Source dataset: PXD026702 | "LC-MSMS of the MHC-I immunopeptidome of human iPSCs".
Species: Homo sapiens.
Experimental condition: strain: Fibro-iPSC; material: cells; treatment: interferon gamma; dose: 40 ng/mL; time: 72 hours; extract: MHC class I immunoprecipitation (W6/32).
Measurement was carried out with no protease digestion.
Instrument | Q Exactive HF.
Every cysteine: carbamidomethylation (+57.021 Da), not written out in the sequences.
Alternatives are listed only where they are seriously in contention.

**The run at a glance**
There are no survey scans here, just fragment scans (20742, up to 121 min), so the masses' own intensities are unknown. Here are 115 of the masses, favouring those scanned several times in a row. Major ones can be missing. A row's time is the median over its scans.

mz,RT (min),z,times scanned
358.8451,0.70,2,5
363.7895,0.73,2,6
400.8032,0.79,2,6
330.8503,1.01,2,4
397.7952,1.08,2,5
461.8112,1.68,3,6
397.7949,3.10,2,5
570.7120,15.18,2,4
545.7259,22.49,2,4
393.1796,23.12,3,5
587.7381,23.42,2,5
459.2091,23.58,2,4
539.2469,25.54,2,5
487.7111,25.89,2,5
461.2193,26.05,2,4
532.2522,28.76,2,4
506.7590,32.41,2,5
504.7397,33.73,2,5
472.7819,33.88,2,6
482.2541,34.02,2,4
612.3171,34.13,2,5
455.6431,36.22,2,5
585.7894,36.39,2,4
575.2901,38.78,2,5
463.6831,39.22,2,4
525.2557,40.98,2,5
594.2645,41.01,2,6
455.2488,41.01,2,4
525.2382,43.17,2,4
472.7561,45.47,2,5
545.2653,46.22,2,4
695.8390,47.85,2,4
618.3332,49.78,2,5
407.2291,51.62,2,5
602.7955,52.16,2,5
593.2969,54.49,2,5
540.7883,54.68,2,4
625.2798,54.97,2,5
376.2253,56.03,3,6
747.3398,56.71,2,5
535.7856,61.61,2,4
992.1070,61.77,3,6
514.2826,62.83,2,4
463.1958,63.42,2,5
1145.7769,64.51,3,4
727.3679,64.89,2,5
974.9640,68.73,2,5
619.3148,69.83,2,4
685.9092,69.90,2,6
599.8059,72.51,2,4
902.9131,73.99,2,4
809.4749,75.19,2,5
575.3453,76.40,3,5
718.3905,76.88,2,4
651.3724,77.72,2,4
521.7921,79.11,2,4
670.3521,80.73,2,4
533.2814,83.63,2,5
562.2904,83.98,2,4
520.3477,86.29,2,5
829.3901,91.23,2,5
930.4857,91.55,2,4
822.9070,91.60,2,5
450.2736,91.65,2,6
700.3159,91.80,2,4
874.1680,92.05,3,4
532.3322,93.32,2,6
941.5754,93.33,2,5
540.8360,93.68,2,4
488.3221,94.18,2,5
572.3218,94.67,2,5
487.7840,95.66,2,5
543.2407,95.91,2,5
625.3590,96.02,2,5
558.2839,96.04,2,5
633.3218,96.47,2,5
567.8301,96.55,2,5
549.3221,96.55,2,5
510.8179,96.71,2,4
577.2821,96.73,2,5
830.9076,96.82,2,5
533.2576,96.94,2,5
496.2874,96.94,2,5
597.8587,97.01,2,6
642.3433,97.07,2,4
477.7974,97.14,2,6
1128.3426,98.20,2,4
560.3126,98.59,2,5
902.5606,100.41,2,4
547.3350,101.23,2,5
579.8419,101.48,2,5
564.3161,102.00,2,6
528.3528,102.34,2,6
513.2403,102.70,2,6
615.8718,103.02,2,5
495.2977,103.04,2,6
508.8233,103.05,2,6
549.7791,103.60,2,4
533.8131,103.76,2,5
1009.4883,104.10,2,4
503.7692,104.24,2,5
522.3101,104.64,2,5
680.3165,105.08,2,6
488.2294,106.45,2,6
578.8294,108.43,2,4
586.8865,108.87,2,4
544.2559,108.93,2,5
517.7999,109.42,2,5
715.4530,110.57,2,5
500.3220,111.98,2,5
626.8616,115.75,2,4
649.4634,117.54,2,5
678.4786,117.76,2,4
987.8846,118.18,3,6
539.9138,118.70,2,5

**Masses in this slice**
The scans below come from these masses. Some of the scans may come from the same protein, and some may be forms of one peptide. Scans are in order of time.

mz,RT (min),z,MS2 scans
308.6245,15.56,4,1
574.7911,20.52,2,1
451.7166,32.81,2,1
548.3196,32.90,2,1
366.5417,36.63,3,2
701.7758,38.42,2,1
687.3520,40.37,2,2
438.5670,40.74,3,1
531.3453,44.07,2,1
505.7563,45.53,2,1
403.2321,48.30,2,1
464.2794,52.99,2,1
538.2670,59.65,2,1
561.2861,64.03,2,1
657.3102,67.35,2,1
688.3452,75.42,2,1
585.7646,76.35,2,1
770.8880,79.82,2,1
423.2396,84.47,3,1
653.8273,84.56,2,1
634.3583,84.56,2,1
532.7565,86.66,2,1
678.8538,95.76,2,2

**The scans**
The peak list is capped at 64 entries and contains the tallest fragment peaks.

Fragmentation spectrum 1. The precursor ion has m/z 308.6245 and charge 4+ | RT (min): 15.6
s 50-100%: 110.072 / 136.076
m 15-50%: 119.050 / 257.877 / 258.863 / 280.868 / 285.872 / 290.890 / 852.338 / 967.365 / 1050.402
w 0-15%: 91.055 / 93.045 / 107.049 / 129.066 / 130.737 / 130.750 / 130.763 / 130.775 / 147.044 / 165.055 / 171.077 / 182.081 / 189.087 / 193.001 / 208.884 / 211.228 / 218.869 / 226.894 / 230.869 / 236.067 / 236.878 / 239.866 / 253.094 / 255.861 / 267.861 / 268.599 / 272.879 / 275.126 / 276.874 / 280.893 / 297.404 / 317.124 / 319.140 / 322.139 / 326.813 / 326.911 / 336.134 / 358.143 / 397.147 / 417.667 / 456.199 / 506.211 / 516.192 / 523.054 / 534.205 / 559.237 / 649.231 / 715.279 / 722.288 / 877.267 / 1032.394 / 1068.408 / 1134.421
Best match: YTDHGSDHHY, 99%
Protein: RNA-binding protein 7 (RBM7, Q9Y580)
Assigned peaks: immonium H 110.072 | immonium Y 136.076 | y1 182.081 | int. DH 253.094 | y9++++ 267.861 | int. HH 275.126 | y2 319.140 | y6++ 358.143 | int. DHGS 397.147 | y7-H2O++ 417.667 | y3 456.199 | y6 715.279 | y7 852.338 | y8 967.365 | b9-H2O 1032.394 | b9 1050.402 | y9 1068.408

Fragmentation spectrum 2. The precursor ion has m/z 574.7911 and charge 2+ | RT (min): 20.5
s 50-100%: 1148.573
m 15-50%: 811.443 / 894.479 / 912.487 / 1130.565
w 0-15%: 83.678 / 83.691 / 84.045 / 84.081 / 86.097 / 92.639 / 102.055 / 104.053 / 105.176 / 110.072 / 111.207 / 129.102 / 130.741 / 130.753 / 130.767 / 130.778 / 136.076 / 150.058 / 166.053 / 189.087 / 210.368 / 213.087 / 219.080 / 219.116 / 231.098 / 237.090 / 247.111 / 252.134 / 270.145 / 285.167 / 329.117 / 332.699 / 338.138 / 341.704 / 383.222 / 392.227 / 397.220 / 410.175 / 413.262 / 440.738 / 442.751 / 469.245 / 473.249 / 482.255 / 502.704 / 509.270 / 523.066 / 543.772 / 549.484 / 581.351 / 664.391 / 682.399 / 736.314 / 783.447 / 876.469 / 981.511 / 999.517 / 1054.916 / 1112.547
Best match: RQKPATETSM, 99%
Protein: Desmoglein-2 (DSG2, Q14126)
Assigned peaks: immonium E-H2O 84.045 | immonium K-NH3 84.081 | immonium E 102.055 | immonium M 104.053 | y1 150.058 | y2-H2O 219.080 | y2 237.090 | int. PAT-H2O 252.134 | int. PAT 270.145 | b2 285.167 | b6-H2O++ 332.699 | y3 338.138 | b6++ 341.704 | b7-H2O++ 397.220 | b3 413.262 | b5 581.351 | b6-H2O 664.391 | b6 682.399 | y7 736.314 | a7 783.447 | b7 811.443 | b8-H2O 894.479 | b8 912.487 | b9-H2O 981.511 | b9 999.517 | parent 1148.573

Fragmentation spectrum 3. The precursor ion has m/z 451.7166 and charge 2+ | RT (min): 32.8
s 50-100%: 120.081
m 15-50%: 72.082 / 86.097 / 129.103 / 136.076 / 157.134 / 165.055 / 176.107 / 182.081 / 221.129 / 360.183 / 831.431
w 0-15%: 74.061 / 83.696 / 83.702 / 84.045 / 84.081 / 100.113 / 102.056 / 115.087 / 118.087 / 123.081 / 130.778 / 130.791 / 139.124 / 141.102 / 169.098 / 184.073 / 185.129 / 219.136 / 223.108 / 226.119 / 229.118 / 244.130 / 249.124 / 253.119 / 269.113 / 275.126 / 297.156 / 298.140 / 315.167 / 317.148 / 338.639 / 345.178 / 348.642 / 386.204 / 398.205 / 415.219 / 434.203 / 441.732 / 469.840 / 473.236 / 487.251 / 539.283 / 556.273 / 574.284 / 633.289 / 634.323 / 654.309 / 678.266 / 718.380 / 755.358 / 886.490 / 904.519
Best match: FTDKAASY, 99%
Protein: Desmoglein-2 (DSG2, Q14126)
Assigned peaks: immonium T 74.061 | immonium K-NH3 84.081 | immonium F 120.081 | immonium Y 136.076 | y1 182.081 | a2 221.129 | b2 249.124 | y2 269.113 | int. DKA 315.167 | int. TDK 345.178 | int. DKAA 386.204 | y5 539.283 | b6 634.323 | y6 654.309 | y7 755.358

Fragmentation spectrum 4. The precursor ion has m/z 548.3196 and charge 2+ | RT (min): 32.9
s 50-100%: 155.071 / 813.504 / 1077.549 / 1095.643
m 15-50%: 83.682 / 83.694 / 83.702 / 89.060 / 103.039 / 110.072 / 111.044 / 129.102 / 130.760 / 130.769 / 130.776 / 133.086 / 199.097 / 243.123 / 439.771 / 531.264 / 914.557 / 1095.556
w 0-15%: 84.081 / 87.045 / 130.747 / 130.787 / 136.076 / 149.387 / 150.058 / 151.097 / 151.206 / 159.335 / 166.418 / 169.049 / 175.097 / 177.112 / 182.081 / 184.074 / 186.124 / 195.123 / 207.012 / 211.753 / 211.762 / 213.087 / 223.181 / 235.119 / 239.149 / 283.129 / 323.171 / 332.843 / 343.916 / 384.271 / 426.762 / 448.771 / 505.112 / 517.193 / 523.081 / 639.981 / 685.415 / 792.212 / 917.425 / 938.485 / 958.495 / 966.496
Best match: RKVPFGKTY, 90%
Protein: Mitochondrial carrier homolog 2 (MTCH2, Q9Y6C9)
Assigned peaks: immonium K-NH3 84.081 | immonium Y 136.076 | y1 182.081 | y2 283.129 | b3 384.271 | b6 685.415 | b7 813.504 | b8 914.557

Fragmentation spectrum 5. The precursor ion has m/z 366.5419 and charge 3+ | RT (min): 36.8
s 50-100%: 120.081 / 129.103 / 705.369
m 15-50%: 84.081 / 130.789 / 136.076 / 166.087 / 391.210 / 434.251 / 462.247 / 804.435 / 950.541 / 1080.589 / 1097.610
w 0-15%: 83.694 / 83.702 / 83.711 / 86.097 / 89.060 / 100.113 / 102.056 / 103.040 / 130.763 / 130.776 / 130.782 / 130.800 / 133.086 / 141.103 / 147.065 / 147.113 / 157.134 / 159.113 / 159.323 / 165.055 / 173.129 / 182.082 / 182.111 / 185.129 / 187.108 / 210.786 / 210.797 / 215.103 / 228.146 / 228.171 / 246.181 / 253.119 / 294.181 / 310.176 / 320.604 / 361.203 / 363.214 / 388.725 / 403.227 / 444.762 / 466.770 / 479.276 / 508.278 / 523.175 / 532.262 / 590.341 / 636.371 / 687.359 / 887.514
Best match: RAYAKDVKF, 99%
Protein: 60 kDa heat shock protein, mitochondrial (HSPD1, P10809)
Assigned peaks: immonium K-NH3 84.081 | immonium F 120.081 | immonium Y 136.076 | y1 166.087 | b2 228.146 | y2 294.181 | y5-NH3++ 310.176 | a3 363.214 | b3 391.210 | a4 434.251 | b4 462.247 | b8++ 466.770 | y4 508.278 | b5 590.341 | y5 636.371 | b6-H2O 687.359 | b6 705.369 | b7 804.435 | parent 1097.610

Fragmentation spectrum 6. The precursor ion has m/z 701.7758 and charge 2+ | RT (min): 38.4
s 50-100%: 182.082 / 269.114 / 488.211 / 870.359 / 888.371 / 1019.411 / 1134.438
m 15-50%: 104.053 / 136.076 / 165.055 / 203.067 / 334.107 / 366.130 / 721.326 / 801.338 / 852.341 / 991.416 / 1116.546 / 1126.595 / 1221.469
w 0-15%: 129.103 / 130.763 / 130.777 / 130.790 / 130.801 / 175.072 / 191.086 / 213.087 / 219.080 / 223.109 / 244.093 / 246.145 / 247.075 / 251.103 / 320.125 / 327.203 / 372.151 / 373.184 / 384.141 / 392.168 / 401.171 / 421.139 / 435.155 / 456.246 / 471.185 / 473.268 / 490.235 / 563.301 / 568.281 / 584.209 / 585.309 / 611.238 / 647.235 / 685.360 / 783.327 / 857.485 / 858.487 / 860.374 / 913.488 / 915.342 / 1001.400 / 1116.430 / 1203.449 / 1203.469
Best match: RSEDPDTSMDSY, 99%
Protein: Carnitine O-palmitoyltransferase 1, liver isoform (CPT1A, P50416)
Assigned peaks: immonium M 104.053 | immonium Y 136.076 | int. DS-CO 175.072 | y1 182.082 | int. SM-CO 191.086 | int. DS 203.067 | int. DP 213.087 | int. SM 219.080 | int. MD 247.075 | y2-H2O 251.103 | y2 269.114 | int. SMD 334.107 | y3-H2O 366.130 | b3 373.184 | y3 384.141 | b7-H2O++ 392.168 | b7++ 401.171 | int. SMDS 421.139 | int. DTSM 435.155 | b4-NH3 471.185 | b4 488.211 | y5-H2O 584.209 | b11++ 611.238 | int. PDTSMD 647.235 | b7-H2O 783.327 | b7 801.338 | a8 860.374 | b8-H2O 870.359 | b8 888.371 | y8 915.342 | a9 991.416 | b9-H2O 1001.400 | b9 1019.411 | b10-H2O 1116.430 | b10 1134.438 | b11-H2O 1203.449 | b11 1221.469

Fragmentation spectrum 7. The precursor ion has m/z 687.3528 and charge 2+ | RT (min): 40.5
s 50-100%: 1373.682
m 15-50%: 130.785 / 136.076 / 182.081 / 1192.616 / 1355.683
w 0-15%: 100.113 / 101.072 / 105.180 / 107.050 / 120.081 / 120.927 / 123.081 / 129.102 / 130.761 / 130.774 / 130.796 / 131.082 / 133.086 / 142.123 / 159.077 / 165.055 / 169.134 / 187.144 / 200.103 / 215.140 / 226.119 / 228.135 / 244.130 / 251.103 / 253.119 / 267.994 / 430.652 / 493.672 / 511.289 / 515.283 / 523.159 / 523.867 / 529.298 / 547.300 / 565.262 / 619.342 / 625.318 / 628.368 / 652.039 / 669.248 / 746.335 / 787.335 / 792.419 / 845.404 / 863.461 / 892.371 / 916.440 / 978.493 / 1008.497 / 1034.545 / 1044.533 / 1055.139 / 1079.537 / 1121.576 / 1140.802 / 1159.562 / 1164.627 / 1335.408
Best match: LTDKAVKDYSAY, 99%
Protein: E3 ubiquitin-protein ligase UBR4 (UBR4, Q5T4S7)
Assigned peaks: immonium Y 136.076 | y1 182.081 | a2 187.144 | b2 215.140 | y2 253.119 | b5-H2O 511.289 | b5 529.298 | b6 628.368 | y6 746.335 | y7 845.404 | y8 916.440 | b9 1034.545 | y9 1044.533 | b10 1121.576 | y10 1159.562 | a11 1164.627 | b11 1192.616

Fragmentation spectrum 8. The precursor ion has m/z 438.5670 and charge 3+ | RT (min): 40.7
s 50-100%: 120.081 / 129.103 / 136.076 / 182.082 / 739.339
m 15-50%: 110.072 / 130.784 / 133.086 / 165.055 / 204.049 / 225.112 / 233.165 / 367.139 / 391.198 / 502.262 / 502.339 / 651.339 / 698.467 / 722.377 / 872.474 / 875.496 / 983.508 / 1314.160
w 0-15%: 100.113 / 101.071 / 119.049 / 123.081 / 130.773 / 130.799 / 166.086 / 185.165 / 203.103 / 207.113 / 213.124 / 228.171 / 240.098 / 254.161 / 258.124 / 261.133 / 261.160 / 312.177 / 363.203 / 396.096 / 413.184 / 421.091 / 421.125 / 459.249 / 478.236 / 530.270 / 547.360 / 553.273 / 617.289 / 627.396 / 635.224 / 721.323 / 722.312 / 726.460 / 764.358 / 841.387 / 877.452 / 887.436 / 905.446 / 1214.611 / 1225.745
Best match: VKYALGERQSY, 99%
Protein: Leukotriene A-4 hydrolase (LTA4H, P09960)
Assigned peaks: immonium Q 101.071 | immonium Y 136.076 | y1 182.082 | b2 228.171 | int. KYA 363.203 | y4 553.273 | y6-H2O 721.323 | y6-NH3 722.312 | y6 739.339 | y8-H2O 905.446 | y10 1214.611

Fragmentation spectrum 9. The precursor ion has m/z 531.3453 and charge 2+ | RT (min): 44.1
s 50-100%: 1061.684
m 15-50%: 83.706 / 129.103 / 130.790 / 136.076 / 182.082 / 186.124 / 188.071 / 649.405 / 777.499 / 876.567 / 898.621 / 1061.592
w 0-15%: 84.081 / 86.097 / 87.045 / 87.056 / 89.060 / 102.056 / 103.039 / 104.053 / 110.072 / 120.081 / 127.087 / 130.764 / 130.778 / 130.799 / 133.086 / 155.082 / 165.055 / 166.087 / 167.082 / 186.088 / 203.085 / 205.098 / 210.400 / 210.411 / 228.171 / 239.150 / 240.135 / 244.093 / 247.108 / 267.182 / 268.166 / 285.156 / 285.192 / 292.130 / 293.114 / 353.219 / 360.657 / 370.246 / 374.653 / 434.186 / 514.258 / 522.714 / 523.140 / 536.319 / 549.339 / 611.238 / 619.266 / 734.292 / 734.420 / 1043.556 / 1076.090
Best match: GKVKLVVRY, 99%
Protein: Protein lin-7 homolog C (LIN7C, Q9NUP9)
Assigned peaks: immonium K-NH3 84.081 | immonium L/I 86.097 | immonium Y 136.076 | y1 182.082 | b2 186.124 | b3-H2O 267.182 | b3-NH3 268.166 | b3 285.192 | y4 536.319 | y5 649.405 | y6 777.499 | y7 876.567 | parent 1061.684

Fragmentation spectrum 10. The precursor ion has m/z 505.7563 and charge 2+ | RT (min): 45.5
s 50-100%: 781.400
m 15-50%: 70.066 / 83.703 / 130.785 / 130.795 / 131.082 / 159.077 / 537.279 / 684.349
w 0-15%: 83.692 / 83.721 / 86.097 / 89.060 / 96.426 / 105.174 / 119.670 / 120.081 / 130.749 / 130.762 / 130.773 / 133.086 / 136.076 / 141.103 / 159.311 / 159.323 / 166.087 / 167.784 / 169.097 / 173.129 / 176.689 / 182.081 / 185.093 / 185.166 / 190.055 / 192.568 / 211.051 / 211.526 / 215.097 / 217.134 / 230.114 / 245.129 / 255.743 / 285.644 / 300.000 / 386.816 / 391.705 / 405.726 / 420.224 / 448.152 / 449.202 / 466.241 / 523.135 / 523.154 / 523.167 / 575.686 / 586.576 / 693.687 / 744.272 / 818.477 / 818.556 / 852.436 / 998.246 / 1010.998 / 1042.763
Best match: SAAPFAQRY, 99%
Protein: Centrosomal protein of 192 kDa (CEP192, Q8TEP8)
Assigned peaks: immonium P 70.066 | immonium F 120.081 | a2 131.082 | immonium Y 136.076 | int. AP-CO 141.103 | b2 159.077 | int. AP 169.097 | y1 182.081 | int. PF-CO 217.134 | b3 230.114 | int. PF 245.129 | y3 466.241 | y4 537.279 | y5 684.349 | y6 781.400 | y7 852.436

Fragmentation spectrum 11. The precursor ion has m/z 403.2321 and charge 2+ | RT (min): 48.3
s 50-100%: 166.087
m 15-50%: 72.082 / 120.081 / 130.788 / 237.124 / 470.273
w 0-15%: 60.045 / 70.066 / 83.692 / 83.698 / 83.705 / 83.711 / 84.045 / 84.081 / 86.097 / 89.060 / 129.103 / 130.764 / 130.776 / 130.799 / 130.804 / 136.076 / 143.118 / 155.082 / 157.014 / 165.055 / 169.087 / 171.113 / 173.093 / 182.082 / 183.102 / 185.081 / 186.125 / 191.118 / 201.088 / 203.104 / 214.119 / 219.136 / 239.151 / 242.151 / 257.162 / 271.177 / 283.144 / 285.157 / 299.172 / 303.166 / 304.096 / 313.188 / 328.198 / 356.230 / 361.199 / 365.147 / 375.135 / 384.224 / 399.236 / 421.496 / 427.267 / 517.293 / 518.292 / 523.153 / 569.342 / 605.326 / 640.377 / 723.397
Best match: GKAAAAVAF, 99%
Protein: Phospholipid phosphatase 5 (PLPP5, Q8NEB5)
Assigned peaks: immonium V 72.082 | immonium K-NH3 84.081 | immonium F 120.081 | int. AV-CO 143.118 | y1 166.087 | int. AV 171.113 | b2 186.125 | b5-H2O++ 191.118 | int. AAA 214.119 | y2 237.124 | b3-H2O 239.151 | int. AAV 242.151 | b3 257.162 | int. KAA 271.177 | int. AAAA 285.157 | int. AAAV 313.188 | b4 328.198 | b5 399.236 | b6 470.273 | b7 569.342 | b8 640.377

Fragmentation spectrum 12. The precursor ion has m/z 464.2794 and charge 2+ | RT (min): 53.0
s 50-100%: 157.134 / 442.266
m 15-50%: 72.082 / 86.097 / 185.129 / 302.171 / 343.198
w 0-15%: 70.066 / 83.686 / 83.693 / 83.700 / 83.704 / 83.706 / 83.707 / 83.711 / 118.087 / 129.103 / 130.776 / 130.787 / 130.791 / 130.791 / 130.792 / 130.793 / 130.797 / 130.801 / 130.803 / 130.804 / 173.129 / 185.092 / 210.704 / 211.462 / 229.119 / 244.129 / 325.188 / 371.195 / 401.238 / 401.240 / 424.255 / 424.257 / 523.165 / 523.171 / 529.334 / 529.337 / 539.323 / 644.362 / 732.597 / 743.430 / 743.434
Best match: AIVDKVPSV, 99%
Protein: Coatomer subunit gamma-1 (COPG1, Q9Y678)
Assigned peaks: immonium P 70.066 | immonium V 72.082 | immonium L/I 86.097 | y1 118.087 | a2 157.134 | int. PS 185.092 | b2 185.129 | int. DK 244.129 | y3 302.171 | int. VDK 343.198 | y4 401.240 | int. VDKV 442.266 | y5 529.334 | y6 644.362 | y7 743.430

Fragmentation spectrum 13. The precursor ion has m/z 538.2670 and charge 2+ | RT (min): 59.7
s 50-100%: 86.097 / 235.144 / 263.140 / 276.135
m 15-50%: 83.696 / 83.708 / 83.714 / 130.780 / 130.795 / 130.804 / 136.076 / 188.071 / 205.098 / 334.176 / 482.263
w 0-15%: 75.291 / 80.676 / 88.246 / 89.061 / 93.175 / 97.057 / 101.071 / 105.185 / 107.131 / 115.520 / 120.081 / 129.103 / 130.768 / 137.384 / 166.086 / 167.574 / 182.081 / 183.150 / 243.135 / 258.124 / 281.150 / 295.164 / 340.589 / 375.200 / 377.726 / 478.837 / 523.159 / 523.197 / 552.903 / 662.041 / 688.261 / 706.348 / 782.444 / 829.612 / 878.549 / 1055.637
Best match: no reliable match

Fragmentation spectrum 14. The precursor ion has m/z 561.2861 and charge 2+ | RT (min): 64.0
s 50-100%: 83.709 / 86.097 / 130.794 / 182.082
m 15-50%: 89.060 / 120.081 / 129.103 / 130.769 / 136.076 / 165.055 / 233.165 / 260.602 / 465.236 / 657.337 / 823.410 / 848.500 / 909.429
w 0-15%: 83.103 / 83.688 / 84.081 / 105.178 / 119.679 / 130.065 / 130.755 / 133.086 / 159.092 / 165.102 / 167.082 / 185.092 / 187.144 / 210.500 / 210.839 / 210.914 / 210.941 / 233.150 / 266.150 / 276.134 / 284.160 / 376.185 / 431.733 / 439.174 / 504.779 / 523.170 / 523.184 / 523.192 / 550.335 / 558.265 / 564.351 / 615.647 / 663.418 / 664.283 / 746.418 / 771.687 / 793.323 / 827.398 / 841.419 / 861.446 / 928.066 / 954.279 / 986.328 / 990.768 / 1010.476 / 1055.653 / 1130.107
Best match: NKWEVPSVY, 98%
Protein: Integrator complex subunit 8 (INTS8, Q75QN2)
Assigned peaks: immonium K-NH3 84.081 | immonium Y 136.076 | immonium W 159.092 | y1 182.082 | y4 465.236 | b4 558.265 | b5 657.337 | b7-H2O 823.410 | b7 841.419

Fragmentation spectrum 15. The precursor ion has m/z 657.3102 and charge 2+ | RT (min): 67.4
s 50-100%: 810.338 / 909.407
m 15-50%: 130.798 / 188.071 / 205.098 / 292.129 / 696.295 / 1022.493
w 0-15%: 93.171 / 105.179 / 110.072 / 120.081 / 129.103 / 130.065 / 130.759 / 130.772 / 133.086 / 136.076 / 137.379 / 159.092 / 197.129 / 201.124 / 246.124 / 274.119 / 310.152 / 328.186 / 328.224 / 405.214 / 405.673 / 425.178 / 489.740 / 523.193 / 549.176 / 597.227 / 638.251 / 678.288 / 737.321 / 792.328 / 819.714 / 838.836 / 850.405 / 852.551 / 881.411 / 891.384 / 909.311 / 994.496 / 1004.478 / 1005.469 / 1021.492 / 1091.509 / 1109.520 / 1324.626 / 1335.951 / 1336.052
Best match: TAHDGDVNVISW, 99%
Protein: Glutamate-rich WD repeat-containing protein 1 (GRWD1, Q9BQ67)
Assigned peaks: immonium H 110.072 | immonium W 159.092 | int. IS 201.124 | y1 205.098 | y2-H2O 274.119 | y2 292.129 | b3 310.152 | y3 405.214 | b8++ 405.673 | b4 425.178 | b6 597.227 | b7-H2O 678.288 | b7 696.295 | b8-H2O 792.328 | b8 810.338 | a9 881.411 | b9 909.407 | a10 994.496 | y9 1004.478 | b10-NH3 1005.469 | b10 1022.493 | b11-H2O 1091.509 | b11 1109.520

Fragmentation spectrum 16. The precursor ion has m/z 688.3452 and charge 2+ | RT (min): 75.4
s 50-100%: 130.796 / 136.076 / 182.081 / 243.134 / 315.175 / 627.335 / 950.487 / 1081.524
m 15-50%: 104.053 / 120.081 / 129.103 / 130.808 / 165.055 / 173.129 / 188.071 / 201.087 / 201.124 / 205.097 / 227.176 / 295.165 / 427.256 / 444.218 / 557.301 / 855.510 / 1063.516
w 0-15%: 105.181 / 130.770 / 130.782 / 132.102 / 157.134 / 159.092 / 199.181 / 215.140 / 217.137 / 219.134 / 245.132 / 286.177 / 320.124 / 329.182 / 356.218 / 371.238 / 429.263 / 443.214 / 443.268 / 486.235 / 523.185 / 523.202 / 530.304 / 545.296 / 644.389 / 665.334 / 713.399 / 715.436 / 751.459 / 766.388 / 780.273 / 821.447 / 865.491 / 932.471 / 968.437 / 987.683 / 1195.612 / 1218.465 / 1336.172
Best match: LSDTKYLEMIY, 99%
Protein: Importin-7 (IPO7, O95373)
Assigned peaks: immonium M 104.053 | immonium Y 136.076 | a2 173.129 | y1 182.081 | b2 201.124 | y2 295.165 | b5 545.296 | b7 821.447 | b8-H2O 932.471 | b8 950.487 | b9-H2O 1063.516 | b9 1081.524

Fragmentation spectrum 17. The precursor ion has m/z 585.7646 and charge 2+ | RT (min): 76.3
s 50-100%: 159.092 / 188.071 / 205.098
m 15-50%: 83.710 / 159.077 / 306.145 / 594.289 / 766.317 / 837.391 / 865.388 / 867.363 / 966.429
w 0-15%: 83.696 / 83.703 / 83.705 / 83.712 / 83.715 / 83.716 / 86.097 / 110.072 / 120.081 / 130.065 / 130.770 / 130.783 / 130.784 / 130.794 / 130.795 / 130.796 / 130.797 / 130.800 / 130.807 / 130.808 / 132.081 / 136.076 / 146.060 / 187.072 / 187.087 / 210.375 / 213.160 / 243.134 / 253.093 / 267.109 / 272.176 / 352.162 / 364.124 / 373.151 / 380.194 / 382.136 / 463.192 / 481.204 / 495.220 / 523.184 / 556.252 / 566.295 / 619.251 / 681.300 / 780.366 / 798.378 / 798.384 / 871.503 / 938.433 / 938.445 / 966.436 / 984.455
Best match: DAWIEHDVW, 99%
Protein: STEAP1 protein (STEAP1, Q9UHE8) (or a close relative)
Assigned peaks: immonium L/I 86.097 | immonium H 110.072 | a2 159.077 | immonium W 159.092 | b2 187.072 | y1-H2O 187.087 | y1 205.098 | int. HDV 352.162 | int. EHD-H2O 364.124 | b3 373.151 | int. IEH 380.194 | int. EHD 382.136 | int. EHDV 481.204 | int. IEHD 495.220 | y4 556.252 | y6-H2O 780.366 | y6 798.378 | b7 867.363 | a8 938.433 | b8 966.429 | y7 984.455

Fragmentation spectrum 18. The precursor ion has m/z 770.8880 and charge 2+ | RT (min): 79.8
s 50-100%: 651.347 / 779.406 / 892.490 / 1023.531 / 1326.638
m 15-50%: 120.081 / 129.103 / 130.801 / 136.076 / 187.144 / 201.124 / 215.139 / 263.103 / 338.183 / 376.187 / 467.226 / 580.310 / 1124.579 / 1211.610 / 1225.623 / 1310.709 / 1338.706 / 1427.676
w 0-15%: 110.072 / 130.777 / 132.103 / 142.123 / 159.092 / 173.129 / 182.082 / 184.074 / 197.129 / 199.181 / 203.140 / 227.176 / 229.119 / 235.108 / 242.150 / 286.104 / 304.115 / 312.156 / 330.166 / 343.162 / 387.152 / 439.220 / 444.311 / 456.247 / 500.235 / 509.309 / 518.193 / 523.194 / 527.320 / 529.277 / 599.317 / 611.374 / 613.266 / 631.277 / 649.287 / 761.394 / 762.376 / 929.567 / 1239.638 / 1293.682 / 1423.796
Best match: ITDSTMLQAIERY, 99%
Protein: Coatomer subunit gamma-1 (COPG1, Q9Y678)
Assigned peaks: immonium Y 136.076 | y1 182.082 | a2 187.144 | b2-H2O 197.129 | b2 215.139 | int. LQ 242.150 | int. TDS-H2O 286.104 | int. TDS 304.115 | b3-H2O 312.156 | b3 330.166 | y2 338.183 | y3 467.226 | b5-H2O 500.235 | y4 580.310 | b6-H2O 631.277 | b6 649.287 | y5 651.347 | y6-H2O 761.394 | b7 762.376 | y6 779.406 | y7 892.490 | y8 1023.531 | y9 1124.579 | y10 1211.610 | y11 1326.638 | y12 1427.676

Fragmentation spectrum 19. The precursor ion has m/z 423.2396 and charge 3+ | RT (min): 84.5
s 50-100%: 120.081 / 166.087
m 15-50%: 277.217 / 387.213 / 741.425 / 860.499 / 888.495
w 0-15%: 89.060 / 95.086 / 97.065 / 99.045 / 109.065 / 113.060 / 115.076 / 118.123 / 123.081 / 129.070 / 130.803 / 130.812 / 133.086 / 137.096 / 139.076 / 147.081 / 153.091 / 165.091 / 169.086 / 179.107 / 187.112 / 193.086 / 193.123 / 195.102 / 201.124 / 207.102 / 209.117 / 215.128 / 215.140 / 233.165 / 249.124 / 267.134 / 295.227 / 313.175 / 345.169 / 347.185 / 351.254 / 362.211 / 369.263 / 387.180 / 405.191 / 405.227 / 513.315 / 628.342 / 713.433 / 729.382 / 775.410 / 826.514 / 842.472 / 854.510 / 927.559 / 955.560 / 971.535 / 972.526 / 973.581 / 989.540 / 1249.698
Best match: RKVEDLFLTF, 99%
Protein: Spectrin alpha chain, non-erythrocytic 1 (SPTAN1, Q13813)
Assigned peaks: immonium F 120.081 | y1 166.087 | int. LT 215.140 | y2-H2O 249.124 | y2 267.134 | y3-H2O 362.211 | b4 513.315 | b5 628.342 | a6 713.433 | b6 741.425 | a7 860.499 | b7 888.495

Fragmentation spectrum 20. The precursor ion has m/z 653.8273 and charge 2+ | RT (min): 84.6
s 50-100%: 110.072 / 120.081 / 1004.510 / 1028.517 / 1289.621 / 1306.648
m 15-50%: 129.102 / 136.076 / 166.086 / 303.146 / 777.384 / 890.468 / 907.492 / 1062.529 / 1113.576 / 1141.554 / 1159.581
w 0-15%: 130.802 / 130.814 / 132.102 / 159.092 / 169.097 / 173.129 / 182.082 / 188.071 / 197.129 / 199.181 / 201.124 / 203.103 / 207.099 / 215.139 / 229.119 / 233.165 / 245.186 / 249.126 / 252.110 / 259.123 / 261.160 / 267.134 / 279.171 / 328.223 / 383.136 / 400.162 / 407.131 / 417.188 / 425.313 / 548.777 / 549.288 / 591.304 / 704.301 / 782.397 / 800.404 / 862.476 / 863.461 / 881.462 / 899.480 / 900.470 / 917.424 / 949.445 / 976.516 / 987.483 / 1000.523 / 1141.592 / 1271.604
Best match: RFWTWINHF, 99%
Protein: Phospholipid-transporting ATPase IG (ATP11C, Q8NB49)
Assigned peaks: immonium H 110.072 | immonium F 120.081 | immonium W 159.092 | y1 166.086 | y2 303.146 | y3-NH3 400.162 | y3 417.188 | b4 591.304 | b5 777.384 | a6 862.476 | b6 890.468 | a7 976.516 | b7-NH3 987.483 | b7 1004.510 | parent 1306.648

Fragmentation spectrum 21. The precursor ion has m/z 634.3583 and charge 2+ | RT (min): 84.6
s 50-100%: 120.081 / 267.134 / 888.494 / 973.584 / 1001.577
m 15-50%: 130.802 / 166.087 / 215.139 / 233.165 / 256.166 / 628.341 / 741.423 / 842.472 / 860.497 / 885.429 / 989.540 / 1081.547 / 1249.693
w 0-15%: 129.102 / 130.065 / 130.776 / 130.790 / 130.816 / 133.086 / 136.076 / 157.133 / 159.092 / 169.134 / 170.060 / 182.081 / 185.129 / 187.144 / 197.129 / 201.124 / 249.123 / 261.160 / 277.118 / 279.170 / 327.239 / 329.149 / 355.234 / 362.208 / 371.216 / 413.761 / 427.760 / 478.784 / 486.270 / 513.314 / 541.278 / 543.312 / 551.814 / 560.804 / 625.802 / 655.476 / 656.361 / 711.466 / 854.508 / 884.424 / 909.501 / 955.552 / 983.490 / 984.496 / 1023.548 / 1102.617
Same neutral mass as scan 19, in a different charge state and at about the same time. Recurring here: scan 19's b4, b5, b6, b7, y1 and y2.
Best match: RKVEDLFLTF, 99%
Protein: Spectrin alpha chain, non-erythrocytic 1 (SPTAN1, Q13813)
Assigned peaks: immonium F 120.081 | y1 166.087 | int. LT-CO 187.144 | int. LT-H2O 197.129 | int. LT 215.139 | int. LF-CO 233.165 | y2-H2O 249.123 | int. LF 261.160 | y2 267.134 | y3-H2O 362.208 | b6++ 371.216 | b4 513.314 | b9++ 551.814 | b5 628.341 | b6 741.423 | a7 860.497 | b7 888.494 | a8 973.584 | b8 1001.577 | b9 1102.617

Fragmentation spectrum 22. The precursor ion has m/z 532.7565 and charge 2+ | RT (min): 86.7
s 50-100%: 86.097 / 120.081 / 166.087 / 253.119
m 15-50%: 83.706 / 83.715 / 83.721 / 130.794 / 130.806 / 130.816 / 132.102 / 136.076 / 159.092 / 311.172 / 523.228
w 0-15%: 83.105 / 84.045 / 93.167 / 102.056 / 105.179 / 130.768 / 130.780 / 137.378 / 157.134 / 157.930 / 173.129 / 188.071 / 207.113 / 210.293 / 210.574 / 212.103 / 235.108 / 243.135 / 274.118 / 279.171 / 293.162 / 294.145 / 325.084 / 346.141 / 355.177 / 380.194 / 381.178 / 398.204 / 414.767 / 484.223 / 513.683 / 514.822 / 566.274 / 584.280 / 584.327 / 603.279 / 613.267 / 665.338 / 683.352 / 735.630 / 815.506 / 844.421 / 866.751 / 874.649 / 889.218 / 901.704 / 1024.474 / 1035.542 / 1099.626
Best match: NPVSWVESF, 99%
Protein: Protein diaphanous homolog 3 (DIAPH3, Q9NSV4)
Assigned peaks: immonium E-H2O 84.045 | immonium E 102.056 | immonium F 120.081 | immonium W 159.092 | y1 166.087 | b2 212.103 | y2-H2O 235.108 | y2 253.119 | int. SW 274.118 | b3-H2O 293.162 | b3-NH3 294.145 | b3 311.172 | b4-H2O 380.194 | b4-NH3 381.178 | b4 398.204 | b5-H2O 566.274 | b5 584.280 | b6-H2O 665.338 | b6 683.352

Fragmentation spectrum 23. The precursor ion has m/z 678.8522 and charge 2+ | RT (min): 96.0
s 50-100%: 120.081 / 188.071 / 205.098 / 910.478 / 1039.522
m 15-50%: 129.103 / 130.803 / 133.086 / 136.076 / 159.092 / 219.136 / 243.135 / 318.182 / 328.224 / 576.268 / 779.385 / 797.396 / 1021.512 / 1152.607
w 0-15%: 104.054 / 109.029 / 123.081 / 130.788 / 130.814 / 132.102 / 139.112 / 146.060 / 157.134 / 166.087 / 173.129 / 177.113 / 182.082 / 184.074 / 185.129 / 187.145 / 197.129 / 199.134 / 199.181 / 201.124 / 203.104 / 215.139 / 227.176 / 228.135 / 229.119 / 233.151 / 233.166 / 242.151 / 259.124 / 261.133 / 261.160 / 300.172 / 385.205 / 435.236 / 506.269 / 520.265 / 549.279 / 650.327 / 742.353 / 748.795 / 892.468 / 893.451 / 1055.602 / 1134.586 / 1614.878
Best match: SPLHNTFLELW, 99%
Protein: E1A-binding protein p400 (EP400, Q96L91)
Assigned peaks: immonium F 120.081 | immonium W 159.092 | y1 205.098 | int. LE-CO 215.139 | int. FL-CO 233.166 | int. LE 243.135 | int. FL 261.160 | y2-H2O 300.172 | y2 318.182 | b4 435.236 | b9++ 520.265 | b5 549.279 | b6 650.327 | b7-H2O 779.385 | b7 797.396 | b8-H2O 892.468 | b8-NH3 893.451 | b8 910.478 | b9-H2O 1021.512 | b9 1039.522 | b10 1152.607

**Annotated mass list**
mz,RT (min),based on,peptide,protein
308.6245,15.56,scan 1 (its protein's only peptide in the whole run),YTDHGSDHHY,RBM7 (rests on one peptide)
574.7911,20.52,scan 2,RQKPATETSM,DSG2
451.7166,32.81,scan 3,FTDKAASY,DSG2
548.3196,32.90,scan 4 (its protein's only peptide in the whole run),RKVPFGKTY,MTCH2 (rests on one peptide)
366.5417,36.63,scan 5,RAYAKDVKF,HSPD1
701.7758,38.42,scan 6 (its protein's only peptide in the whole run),RSEDPDTSMDSY,CPT1A (rests on one peptide)
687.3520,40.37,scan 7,LTDKAVKDYSAY,UBR4
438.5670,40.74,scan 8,VKYALGERQSY,LTA4H
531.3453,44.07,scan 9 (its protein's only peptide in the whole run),GKVKLVVRY,LIN7C (rests on one peptide)
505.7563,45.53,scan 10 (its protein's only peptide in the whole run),SAAPFAQRY,CEP192 (rests on one peptide)
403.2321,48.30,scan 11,GKAAAAVAF,PLPP5
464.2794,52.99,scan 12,AIVDKVPSV,COPG1
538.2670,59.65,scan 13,unknown,-
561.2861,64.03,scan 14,NKWEVPSVY,INTS8
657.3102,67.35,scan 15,TAHDGDVNVISW,GRWD1
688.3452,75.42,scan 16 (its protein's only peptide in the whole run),LSDTKYLEMIY,IPO7 (rests on one peptide)
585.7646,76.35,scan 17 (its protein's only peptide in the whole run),DAWIEHDVW,STEAP1 (or a close relative) (rests on one peptide)
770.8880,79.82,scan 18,ITDSTMLQAIERY,COPG1
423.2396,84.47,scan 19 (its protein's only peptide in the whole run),RKVEDLFLTF,SPTAN1 (rests on one peptide)
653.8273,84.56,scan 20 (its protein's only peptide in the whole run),RFWTWINHF,ATP11C (rests on one peptide)
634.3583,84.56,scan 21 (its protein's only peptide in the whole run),RKVEDLFLTF,SPTAN1 (rests on one peptide)
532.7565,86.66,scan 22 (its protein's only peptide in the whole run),NPVSWVESF,DIAPH3 (rests on one peptide)
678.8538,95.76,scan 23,SPLHNTFLELW,EP400

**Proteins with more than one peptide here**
- Scans 2 and 3: 2 peptides of Desmoglein-2 (DSG2, Q14126). These scans cover residues 776-783 and 854-863 of its 1118 residues.
- Scans 12 and 18: 2 peptides of Coatomer subunit gamma-1 (COPG1, Q9Y678). These scans cover residues 131-143 and 147-155 of its 874 residues.